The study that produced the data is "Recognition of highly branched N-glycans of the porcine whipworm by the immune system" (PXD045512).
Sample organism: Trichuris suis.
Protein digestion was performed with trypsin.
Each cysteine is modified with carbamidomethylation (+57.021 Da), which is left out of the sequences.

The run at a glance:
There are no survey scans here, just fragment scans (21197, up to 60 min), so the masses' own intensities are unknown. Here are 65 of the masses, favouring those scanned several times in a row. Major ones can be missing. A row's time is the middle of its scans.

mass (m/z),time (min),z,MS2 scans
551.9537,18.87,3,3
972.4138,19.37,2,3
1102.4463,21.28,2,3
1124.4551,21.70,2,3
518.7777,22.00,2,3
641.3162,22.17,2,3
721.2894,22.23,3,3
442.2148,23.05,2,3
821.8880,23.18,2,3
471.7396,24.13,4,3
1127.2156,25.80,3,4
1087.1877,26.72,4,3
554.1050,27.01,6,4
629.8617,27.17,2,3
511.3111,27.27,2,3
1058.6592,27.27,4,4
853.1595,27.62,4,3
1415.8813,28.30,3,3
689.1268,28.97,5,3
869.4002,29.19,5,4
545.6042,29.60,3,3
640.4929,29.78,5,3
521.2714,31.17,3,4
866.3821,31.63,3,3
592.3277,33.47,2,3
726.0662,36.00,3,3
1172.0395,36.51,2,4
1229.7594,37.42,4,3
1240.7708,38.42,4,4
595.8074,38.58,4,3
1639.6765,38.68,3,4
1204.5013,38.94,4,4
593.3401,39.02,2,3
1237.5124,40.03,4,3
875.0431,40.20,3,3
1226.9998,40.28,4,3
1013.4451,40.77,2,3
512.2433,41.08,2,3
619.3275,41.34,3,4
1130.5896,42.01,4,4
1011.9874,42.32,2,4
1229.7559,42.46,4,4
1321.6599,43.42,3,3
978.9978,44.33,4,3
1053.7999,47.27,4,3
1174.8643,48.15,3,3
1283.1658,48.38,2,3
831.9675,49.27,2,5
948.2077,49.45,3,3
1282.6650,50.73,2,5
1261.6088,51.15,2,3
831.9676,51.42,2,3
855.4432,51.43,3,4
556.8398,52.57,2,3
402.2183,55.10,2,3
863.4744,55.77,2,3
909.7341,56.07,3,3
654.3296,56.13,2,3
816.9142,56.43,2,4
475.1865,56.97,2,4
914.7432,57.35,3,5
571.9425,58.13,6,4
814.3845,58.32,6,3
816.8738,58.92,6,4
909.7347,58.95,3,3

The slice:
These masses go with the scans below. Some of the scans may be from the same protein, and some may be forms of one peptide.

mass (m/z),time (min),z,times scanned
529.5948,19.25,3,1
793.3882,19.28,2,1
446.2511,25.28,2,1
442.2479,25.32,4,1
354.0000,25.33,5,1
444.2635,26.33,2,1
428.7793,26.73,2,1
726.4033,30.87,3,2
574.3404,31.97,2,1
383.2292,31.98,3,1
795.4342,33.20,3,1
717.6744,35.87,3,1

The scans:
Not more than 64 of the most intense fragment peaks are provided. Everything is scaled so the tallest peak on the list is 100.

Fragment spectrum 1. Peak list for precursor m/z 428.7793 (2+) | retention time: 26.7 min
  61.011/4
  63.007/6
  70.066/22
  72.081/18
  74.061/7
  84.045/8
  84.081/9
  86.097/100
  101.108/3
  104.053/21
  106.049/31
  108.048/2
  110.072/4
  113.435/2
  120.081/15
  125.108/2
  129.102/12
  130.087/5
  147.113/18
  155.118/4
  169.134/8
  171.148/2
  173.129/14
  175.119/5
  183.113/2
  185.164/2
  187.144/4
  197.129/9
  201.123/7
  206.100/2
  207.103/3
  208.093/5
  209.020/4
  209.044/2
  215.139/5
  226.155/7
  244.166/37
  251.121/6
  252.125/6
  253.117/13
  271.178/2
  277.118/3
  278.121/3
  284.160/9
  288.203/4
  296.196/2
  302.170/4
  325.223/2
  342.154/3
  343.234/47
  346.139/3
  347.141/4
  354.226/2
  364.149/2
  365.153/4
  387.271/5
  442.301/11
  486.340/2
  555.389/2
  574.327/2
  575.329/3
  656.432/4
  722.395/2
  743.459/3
Matches:
1) LSTIVPVK [high, 98%]
Protein: La domain protein (M513_06568, A0A085M5N8)
Peak annotations: {"y1": 147.11, "y3": 343.23, "y4": 442.30, "y5": 555.39, "y6": 656.43, "y7": 743.46, "b2": 201.12, "b3": 302.17, "y1-H2O": 129.10, "y1-NH3": 130.09, "y3-H2O": 325.22, "b2-H2O": 183.11, "b3-H2O": 284.16, "a2": 173.13, "int VP-CO": 169.13, "int TI-CO": 187.14, "int VP": 197.13, "int TI": 215.14, "int VPV": 296.20, "imm P": 70.07, "imm V": 72.08, "imm T": 74.06, "imm K-NH3": 84.08, "imm L/I": 86.10, "imm K": 101.11}

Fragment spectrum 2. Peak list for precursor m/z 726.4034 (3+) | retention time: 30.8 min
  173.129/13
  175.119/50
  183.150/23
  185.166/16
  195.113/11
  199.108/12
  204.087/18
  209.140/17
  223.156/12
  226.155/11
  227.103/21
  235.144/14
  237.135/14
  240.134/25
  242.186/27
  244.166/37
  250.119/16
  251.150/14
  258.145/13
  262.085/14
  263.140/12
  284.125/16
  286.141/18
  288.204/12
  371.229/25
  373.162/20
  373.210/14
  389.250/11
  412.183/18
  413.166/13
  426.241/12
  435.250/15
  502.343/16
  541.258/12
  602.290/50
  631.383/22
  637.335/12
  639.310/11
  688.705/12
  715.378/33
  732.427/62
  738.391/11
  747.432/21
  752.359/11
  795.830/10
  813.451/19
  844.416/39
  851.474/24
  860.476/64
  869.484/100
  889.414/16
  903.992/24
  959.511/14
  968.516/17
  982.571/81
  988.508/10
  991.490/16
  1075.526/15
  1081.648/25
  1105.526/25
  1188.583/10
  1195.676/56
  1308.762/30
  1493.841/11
Matches:
1) IKESPEGQLNVLHTELTIR [high, 99%]
Protein: La domain protein (M513_06568, A0A085M5N8)
Peak annotations: {"y1": 175.12, "y2": 288.20, "y3": 389.25, "y4": 502.34, "y5": 631.38, "y6": 732.43, "y7": 869.48, "y7²⁺": 435.25, "y8": 982.57, "y9": 1081.65, "y10": 1195.68, "y11": 1308.76, "y13": 1493.84, "y13²⁺": 747.43, "y15²⁺": 860.48, "y16²⁺": 903.99, "y17²⁺": 968.52, "y18³⁺": 688.71, "b2": 242.19, "b3": 371.23, "y7-H2O": 851.47, "y7-H2O²⁺": 426.24, "y17-H2O²⁺": 959.51, "int PE-CO": 199.11, "int LH-CO": 223.16, "int PE": 227.10, "int KE-H2O": 240.13, "int LH": 251.15, "int KE": 258.15, "int PEG": 284.13, "int PEGQ": 412.18, "int PEGQLN": 639.31}
Probably mixed in: SLM(ox)NFEIGGPSER/2 at m/z 726.84, with y6 602.29, y7 715.38, y8 844.42, y9 991.49, y10 1105.53

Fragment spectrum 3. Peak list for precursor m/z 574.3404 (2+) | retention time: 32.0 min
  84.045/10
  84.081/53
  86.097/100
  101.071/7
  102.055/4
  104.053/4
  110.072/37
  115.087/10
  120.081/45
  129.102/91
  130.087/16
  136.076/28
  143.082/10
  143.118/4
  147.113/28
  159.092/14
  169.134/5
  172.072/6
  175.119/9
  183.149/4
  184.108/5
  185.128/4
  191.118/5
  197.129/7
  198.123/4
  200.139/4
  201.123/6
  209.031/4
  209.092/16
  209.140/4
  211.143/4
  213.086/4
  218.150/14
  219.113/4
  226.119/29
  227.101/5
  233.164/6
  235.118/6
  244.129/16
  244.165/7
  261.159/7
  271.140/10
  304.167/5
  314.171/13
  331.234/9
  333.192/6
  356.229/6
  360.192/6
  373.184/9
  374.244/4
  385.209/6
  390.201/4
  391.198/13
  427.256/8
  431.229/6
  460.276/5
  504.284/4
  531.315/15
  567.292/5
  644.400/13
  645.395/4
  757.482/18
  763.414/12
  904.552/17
Matches:
1) DKFLIAELAK [high, 99%]
Protein: La domain protein (M513_06568, A0A085M5N8)
Peak annotations: {"y1": 147.11, "y2": 218.15, "y3": 331.23, "y4": 460.28, "y5": 531.32, "y6": 644.40, "y7": 757.48, "y8": 904.55, "b2": 244.13, "b3": 391.20, "b4": 504.28, "y1-H2O": 129.10, "y1-NH3": 130.09, "y2-H2O": 200.14, "y2-NH3": 201.12, "b2-H2O": 226.12, "b2-NH3": 227.10, "b3-H2O": 373.18, "int IA": 185.13, "int FL-CO": 233.16, "int FL": 261.16, "int IAE": 314.17, "int FLI": 374.24, "int AELA": 385.21, "int LIAE": 427.26, "imm E-H2O": 84.05, "imm K-NH3": 84.08, "imm L/I": 86.10, "imm E": 102.06, "imm F": 120.08}

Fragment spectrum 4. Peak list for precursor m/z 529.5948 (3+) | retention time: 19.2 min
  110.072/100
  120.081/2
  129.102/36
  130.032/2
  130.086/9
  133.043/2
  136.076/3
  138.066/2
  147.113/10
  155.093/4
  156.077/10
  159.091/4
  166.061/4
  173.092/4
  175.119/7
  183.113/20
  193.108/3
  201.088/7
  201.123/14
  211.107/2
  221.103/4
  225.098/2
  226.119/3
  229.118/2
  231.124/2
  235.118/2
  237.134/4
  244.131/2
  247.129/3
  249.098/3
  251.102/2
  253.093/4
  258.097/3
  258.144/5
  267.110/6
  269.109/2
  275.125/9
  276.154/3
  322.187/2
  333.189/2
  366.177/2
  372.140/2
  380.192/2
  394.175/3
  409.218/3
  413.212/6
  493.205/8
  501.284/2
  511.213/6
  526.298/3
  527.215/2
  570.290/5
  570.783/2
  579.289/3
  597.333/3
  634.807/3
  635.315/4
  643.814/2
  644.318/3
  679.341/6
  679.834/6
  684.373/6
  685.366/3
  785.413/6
Matches:
1) EVAEEDKTSALHEK isolated at M+1 [high, 99%]
Protein: La domain protein (M513_06568, A0A085M5N8)
Peak annotations: {"y1": 147.11, "y2": 276.15, "y3": 413.21, "y4": 526.30, "y5": 597.33, "y6": 684.37, "y7": 785.41, "y10²⁺": 579.29, "y11²⁺": 643.81, "b2": 229.12, "y1-H2O": 129.10, "y1-NH3": 130.09, "y2-H2O": 258.14, "y10-H2O²⁺": 570.29, "y10-NH3²⁺": 570.78, "y11-H2O²⁺": 634.81, "b2-H2O": 211.11, "a2": 201.12, "int AE-CO": 173.09, "int AE": 201.09, "int DK": 244.13, "int HE-H2O": 249.10, "int HE": 267.11, "int ALH": 322.19, "int LHE": 380.19, "int SALH": 409.22, "imm H": 110.07, "y11²⁺+i": 644.32}

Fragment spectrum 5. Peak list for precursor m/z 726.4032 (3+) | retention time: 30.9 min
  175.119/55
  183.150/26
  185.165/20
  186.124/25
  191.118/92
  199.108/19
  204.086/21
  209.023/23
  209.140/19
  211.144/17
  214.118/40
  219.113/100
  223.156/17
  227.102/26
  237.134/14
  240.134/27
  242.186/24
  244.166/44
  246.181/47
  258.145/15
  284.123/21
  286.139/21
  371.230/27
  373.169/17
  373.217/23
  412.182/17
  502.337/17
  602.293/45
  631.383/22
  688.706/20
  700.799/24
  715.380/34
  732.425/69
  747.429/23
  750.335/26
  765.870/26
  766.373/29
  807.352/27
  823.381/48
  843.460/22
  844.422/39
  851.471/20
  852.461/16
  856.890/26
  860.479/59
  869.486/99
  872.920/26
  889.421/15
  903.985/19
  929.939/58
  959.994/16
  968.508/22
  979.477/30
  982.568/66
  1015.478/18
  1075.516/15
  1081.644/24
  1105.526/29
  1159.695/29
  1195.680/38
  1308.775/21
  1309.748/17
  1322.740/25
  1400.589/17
Same precursor as scan 2 and at about the same time. The peaks in common include scan 2's y9, y10, y11, y13²⁺, y15²⁺, y16²⁺, y17²⁺ and y18³⁺.
Matches:
1) IKESPEGQLNVLHTELTIR [high, 99%]
Protein: La domain protein (M513_06568, A0A085M5N8)
Peak annotations: {"y1": 175.12, "y4": 502.34, "y5": 631.38, "y6": 732.43, "y7": 869.49, "y8": 982.57, "y9": 1081.64, "y10": 1195.68, "y11": 1308.78, "y13²⁺": 747.43, "y15²⁺": 860.48, "y16²⁺": 903.99, "y17²⁺": 968.51, "y18³⁺": 688.71, "b2": 242.19, "b3": 371.23, "y3-H2O²⁺": 186.12, "y7-H2O": 851.47, "y7-NH3": 852.46, "y17-NH3²⁺": 959.99, "int PEG": 284.12, "int PEGQ": 412.18}

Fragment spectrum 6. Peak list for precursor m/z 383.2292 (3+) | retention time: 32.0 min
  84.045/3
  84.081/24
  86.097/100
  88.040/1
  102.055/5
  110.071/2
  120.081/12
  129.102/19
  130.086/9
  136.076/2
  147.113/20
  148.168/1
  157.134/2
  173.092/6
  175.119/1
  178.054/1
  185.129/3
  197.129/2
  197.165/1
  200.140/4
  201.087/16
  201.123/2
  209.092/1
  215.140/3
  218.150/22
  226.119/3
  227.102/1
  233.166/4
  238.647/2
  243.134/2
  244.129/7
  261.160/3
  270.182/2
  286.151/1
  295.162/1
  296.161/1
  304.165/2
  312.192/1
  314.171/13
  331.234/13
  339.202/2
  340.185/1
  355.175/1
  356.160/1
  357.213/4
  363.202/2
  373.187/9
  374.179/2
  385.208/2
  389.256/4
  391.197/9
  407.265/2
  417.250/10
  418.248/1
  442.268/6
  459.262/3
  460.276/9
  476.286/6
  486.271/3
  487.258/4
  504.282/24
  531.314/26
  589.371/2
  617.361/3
The same neutral mass as scan 3, at another charge and at about the same time. Shared peaks include that scan's b2, b3, b4, y1, y2, y3, y4 and y5.
Matches:
1) DKFLIAELAK [high, 99%]
Protein: La domain protein (M513_06568, A0A085M5N8)
Peak annotations: {"y1": 147.11, "y2": 218.15, "y3": 331.23, "y4": 460.28, "y5": 531.31, "b2": 244.13, "b3": 391.20, "b4": 504.28, "b5": 617.36, "y1-H2O": 129.10, "y1-NH3": 130.09, "y2-H2O": 200.14, "y2-NH3": 201.12, "y4-H2O": 442.27, "b2-H2O": 226.12, "b2-NH3": 227.10, "b3-H2O": 373.19, "b4-H2O": 486.27, "b4-NH3": 487.26, "a1": 88.04, "a3": 363.20, "a4": 476.29, "a5": 589.37, "int IA-CO": 157.13, "int AE-CO": 173.09, "int IA": 185.13, "int AE": 201.09, "int EL-CO": 215.14, "int FL-CO": 233.17, "int EL": 243.13, "int FL": 261.16, "int IAE-H2O": 296.16, "int IAE": 314.17, "int AELA": 385.21, "int KFL": 389.26, "imm E-H2O": 84.05, "imm K-NH3": 84.08, "imm L/I": 86.10, "imm E": 102.06, "imm F": 120.08}

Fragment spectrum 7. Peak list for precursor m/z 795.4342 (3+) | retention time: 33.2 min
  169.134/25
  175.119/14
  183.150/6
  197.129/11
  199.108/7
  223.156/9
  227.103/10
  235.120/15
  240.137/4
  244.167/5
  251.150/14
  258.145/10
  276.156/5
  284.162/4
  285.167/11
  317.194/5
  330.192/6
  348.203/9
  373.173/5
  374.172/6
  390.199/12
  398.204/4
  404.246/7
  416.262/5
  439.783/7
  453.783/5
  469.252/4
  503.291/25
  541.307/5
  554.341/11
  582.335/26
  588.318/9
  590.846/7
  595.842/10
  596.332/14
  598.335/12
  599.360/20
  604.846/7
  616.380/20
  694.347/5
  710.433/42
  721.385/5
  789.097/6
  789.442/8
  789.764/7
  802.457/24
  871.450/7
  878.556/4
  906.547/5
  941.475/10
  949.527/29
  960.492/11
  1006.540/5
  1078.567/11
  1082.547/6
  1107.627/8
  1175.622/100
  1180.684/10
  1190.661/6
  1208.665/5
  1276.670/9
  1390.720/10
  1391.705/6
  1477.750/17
Matches:
1) RQPSLKPVSNTPEFWLSVAAR isolated at M+1 [high, 99%]
Protein: La domain protein (M513_06568, A0A085M5N8)
Peak annotations: {"y1": 175.12, "y3": 317.19, "y4": 416.26, "y5": 503.29, "y6": 616.38, "y7": 802.46, "y8": 949.53, "y9": 1078.57, "y10": 1175.62, "y10²⁺": 588.32, "y11": 1276.67, "y12": 1390.72, "y13": 1477.75, "b2": 285.17, "b4": 469.25, "b5": 582.34, "b6": 710.43, "b7²⁺": 404.25, "b8": 906.55, "b8²⁺": 453.78, "b10": 1107.63, "b11": 1208.67, "b11²⁺": 604.85, "b11-H2O": 1190.66, "b11-H2O²⁺": 595.84, "b11-NH3²⁺": 596.33, "a5": 554.34, "a8": 878.56, "a11": 1180.68, "precursor-H2O³⁺": 789.10, "int PV-CO": 169.13, "int PV": 197.13, "int TP": 199.11, "int PE": 227.10, "int SVA-H2O": 240.14, "int SVA": 258.15, "int PVS": 284.16, "int PEF": 374.17, "int PVSN": 398.20}

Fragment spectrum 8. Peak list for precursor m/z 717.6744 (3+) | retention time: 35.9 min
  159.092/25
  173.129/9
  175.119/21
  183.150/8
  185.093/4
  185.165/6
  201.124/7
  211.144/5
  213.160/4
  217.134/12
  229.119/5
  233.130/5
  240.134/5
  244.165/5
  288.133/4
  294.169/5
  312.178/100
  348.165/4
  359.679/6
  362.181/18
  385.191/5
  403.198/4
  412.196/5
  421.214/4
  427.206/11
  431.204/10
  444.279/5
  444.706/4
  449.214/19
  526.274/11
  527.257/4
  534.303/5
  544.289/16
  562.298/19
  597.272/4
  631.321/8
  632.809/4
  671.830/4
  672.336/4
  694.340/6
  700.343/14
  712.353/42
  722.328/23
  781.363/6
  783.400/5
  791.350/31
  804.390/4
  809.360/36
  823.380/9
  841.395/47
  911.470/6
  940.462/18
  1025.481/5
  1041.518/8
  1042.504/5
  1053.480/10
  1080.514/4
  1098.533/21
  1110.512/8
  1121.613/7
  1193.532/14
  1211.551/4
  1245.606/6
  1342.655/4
Matches:
1) (pyro)-QIHSLCSPFGTVEWVDHR [high, 99%]
Protein: La domain protein (M513_06568, A0A085M5N8)
Peak annotations: {"y1": 175.12, "y2": 312.18, "y3": 427.21, "y4": 526.27, "y5": 712.35, "y6": 841.40, "y7": 940.46, "y8": 1041.52, "y9": 1098.53, "y10": 1245.61, "y11": 1342.66, "y11²⁺": 671.83, "b3": 362.18, "b4": 449.21, "b5": 562.30, "b6": 722.33, "b7": 809.36, "b9": 1053.48, "b10": 1110.51, "b11": 1211.55, "y2-H2O": 294.17, "y5-H2O": 694.34, "y5-NH3²⁺": 348.17, "y6-H2O": 823.38, "y6-H2O²⁺": 412.20, "y9-H2O": 1080.51, "b4-H2O": 431.20, "b5-H2O": 544.29, "b7-H2O": 791.35, "b8-H2O²⁺": 444.71, "b11-H2O": 1193.53, "b11-H2O²⁺": 597.27, "a5": 534.30, "a7": 781.36, "a9": 1025.48, "int SL-CO": 173.13, "int SP": 185.09, "int SL": 201.12, "int VE": 229.12, "int PFGT": 403.20, "imm W": 159.09, "y11²⁺+i": 672.34}

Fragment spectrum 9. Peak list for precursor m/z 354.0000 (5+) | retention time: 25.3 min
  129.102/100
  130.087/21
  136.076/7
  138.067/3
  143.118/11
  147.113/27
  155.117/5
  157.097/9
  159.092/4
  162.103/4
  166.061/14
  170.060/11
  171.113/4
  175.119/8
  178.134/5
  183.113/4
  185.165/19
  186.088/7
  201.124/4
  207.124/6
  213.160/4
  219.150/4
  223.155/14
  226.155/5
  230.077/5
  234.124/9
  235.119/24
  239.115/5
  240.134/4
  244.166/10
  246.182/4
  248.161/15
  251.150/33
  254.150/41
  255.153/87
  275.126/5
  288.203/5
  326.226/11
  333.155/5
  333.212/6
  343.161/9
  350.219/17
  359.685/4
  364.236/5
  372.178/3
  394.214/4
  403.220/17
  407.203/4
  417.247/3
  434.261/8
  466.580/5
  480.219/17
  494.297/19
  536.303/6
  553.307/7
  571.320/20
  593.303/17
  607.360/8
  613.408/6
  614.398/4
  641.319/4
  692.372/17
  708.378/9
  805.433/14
Matches:
1) GVVLHINDIPHHTSVK [high, 99%]
Protein: La domain protein (M513_06568, A0A085M5N8)
Peak annotations: {"y1": 147.11, "y2": 246.18, "y3": 333.21, "y4": 434.26, "y5": 571.32, "y6": 708.38, "y7": 805.43, "y7²⁺": 403.22, "y12³⁺": 466.58, "b2": 157.10, "y1-NH3": 130.09, "y5-H2O": 553.31, "y7-H2O²⁺": 394.21, "a2": 129.10, "int IND": 343.16, "int VLH": 350.22, "int LHI": 364.24, "int PHH": 372.18, "int HIND": 480.22}

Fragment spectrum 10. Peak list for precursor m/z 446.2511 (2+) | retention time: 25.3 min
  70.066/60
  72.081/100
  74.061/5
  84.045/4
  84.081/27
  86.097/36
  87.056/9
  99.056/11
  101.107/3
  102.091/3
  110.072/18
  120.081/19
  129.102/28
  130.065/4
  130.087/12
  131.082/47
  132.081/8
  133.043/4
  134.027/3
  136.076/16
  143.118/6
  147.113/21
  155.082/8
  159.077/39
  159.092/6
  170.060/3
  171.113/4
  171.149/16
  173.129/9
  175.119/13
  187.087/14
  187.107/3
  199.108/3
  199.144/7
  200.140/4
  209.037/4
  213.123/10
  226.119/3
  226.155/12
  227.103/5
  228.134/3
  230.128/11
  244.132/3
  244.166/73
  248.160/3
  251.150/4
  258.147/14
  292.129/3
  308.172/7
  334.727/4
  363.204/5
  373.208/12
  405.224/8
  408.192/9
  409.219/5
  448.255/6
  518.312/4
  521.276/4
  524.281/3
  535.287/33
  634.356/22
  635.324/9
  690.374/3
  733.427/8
Matches:
1) SAVVSGFPK [high, 99%]
Protein: La domain protein (M513_06568, A0A085M5N8)
Peak annotations: {"y1": 147.11, "y2": 244.17, "y4": 448.26, "y5": 535.29, "y6": 634.36, "y7": 733.43, "b2": 159.08, "b3": 258.15, "y1-H2O": 129.10, "y1-NH3": 130.09, "y2-H2O": 226.16, "a2": 131.08, "int AV-CO": 143.12, "int AV": 171.11, "int VV-CO": 171.15, "int VS": 187.11, "int VV": 199.14, "int VSG-H2O": 226.12, "int VSG": 244.13, "int SGF": 292.13, "imm P": 70.07, "imm V": 72.08, "imm K-NH3": 84.08, "imm K": 101.11, "imm F": 120.08}

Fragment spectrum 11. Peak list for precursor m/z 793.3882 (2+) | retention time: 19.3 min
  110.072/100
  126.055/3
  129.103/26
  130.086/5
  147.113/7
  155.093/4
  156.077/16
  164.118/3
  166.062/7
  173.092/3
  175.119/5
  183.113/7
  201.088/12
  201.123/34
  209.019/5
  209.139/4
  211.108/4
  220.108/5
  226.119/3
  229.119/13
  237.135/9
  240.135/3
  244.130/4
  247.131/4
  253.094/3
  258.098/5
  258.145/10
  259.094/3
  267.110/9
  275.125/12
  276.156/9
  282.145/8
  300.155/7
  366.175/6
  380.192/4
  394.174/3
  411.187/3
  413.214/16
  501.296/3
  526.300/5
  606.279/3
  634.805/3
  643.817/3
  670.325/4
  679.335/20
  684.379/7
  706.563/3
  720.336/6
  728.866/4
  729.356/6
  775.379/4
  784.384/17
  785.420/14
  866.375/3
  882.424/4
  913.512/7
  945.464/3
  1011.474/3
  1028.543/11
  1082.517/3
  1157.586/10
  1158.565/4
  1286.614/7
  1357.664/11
Matches:
1) EVAEEDKTSALHEK [high, 99%]
Protein: La domain protein (M513_06568, A0A085M5N8)
Peak annotations: {"y1": 147.11, "y2": 276.16, "y3": 413.21, "y4": 526.30, "y6": 684.38, "y7": 785.42, "y8": 913.51, "y9": 1028.54, "y10": 1157.59, "y11": 1286.61, "y11²⁺": 643.82, "y12": 1357.66, "y12²⁺": 679.34, "y13²⁺": 728.87, "b2": 229.12, "b3": 300.16, "b13²⁺": 720.34, "y1-H2O": 129.10, "y1-NH3": 130.09, "y2-H2O": 258.15, "y11-H2O²⁺": 634.81, "y12-H2O²⁺": 670.33, "b2-H2O": 211.11, "b3-H2O": 282.15, "b4-H2O": 411.19, "a2": 201.12, "precursor-H2O²⁺": 784.38, "int AE-CO": 173.09, "int AE": 201.09, "int DK": 244.13, "int EE": 259.09, "int HE": 267.11, "int LHE": 380.19, "imm H": 110.07}

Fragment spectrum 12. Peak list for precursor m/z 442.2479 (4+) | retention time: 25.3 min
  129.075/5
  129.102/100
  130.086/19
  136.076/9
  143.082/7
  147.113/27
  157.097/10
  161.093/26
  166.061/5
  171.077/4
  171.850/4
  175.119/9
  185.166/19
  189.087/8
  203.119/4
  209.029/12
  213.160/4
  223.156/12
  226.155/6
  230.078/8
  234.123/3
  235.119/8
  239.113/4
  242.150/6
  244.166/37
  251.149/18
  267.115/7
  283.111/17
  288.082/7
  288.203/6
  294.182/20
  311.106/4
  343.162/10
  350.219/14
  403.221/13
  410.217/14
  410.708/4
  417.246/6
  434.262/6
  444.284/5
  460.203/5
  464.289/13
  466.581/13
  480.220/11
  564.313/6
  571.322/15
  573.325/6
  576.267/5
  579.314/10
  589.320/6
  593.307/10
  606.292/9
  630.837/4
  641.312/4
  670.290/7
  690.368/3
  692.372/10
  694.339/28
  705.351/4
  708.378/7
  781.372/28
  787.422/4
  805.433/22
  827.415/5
The same neutral mass as scan 9, at another charge and at about the same time. Shared peaks include that scan's b2, y1, y4, y5, y6, y7, y7²⁺ and y12³⁺.
Matches:
1) GVVLHINDIPHHTSVK [high, 99%]
Protein: La domain protein (M513_06568, A0A085M5N8)
Peak annotations: {"y1": 147.11, "y4": 434.26, "y5": 571.32, "y6": 708.38, "y7": 805.43, "y7²⁺": 403.22, "y11²⁺": 630.84, "y12³⁺": 466.58, "b2": 157.10, "y1-NH3": 130.09, "y6-H2O": 690.37, "y7-H2O": 787.42, "a2": 129.10, "int IND": 343.16, "int VLH": 350.22, "int HIND": 480.22}

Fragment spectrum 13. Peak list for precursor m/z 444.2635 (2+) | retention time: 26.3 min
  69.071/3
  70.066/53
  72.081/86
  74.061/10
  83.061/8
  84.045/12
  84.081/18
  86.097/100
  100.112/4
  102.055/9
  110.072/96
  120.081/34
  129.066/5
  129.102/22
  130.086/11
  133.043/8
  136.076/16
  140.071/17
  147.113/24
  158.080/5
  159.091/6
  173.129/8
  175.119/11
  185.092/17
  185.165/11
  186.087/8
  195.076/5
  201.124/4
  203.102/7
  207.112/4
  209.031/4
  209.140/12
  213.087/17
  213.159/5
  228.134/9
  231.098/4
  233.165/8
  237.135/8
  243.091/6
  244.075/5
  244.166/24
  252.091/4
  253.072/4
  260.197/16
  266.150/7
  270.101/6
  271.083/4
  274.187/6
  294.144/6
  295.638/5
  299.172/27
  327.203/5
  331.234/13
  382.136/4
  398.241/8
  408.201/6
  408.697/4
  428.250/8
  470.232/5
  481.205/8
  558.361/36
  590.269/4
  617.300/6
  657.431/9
Matches:
1) ETVINALK [medium, 75%]
2) another sequence or form [very low, 25%]
Protein: La domain protein (M513_06568, A0A085M5N8), if the peptide is right
Peak annotations: {"y1": 147.11, "y2": 260.20, "y3": 331.23, "y5": 558.36, "y6": 657.43, "b2": 231.10, "y1-H2O": 129.10, "y1-NH3": 130.09, "y4-NH3": 428.25, "b2-H2O": 213.09, "a1": 102.06, "a2": 203.10, "int INA": 299.17, "int VIN": 327.20, "int VINA": 398.24, "imm V": 72.08, "imm T": 74.06, "imm E-H2O": 84.05, "imm K-NH3": 84.08, "imm L/I": 86.10}

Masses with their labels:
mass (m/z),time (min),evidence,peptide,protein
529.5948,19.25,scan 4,EVAEEDKTSALHEK isolated at M+1,La domain protein (A0A085M5N8)
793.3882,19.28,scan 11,EVAEEDKTSALHEK,La domain protein (A0A085M5N8)
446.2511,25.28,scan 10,SAVVSGFPK,La domain protein (A0A085M5N8)
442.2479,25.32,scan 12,GVVLHINDIPHHTSVK,La domain protein (A0A085M5N8)
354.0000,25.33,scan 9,GVVLHINDIPHHTSVK,La domain protein (A0A085M5N8)
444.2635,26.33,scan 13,ETVINALK (uncertain),"La domain protein (A0A085M5N8), if the peptide is right"
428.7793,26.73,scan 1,LSTIVPVK,La domain protein (A0A085M5N8)
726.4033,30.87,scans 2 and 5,IKESPEGQLNVLHTELTIR,La domain protein (A0A085M5N8)
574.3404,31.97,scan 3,DKFLIAELAK,La domain protein (A0A085M5N8)
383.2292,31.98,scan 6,DKFLIAELAK,La domain protein (A0A085M5N8)
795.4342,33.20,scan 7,RQPSLKPVSNTPEFWLSVAAR isolated at M+1,La domain protein (A0A085M5N8)
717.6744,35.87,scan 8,(pyro)-QIHSLCSPFGTVEWVDHR,La domain protein (A0A085M5N8)

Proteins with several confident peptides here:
- Scans 1, 2, 3, 4, 5, 6, 7, 8, 9, 10, 11 and 12: 8 peptides of La domain protein (M513_06568, A0A085M5N8). These scans cover residues 36-49, 64-73, 123-152, 252-285, 309-327 and 341-348 of its 391 residues. Scan 13 may belong here too.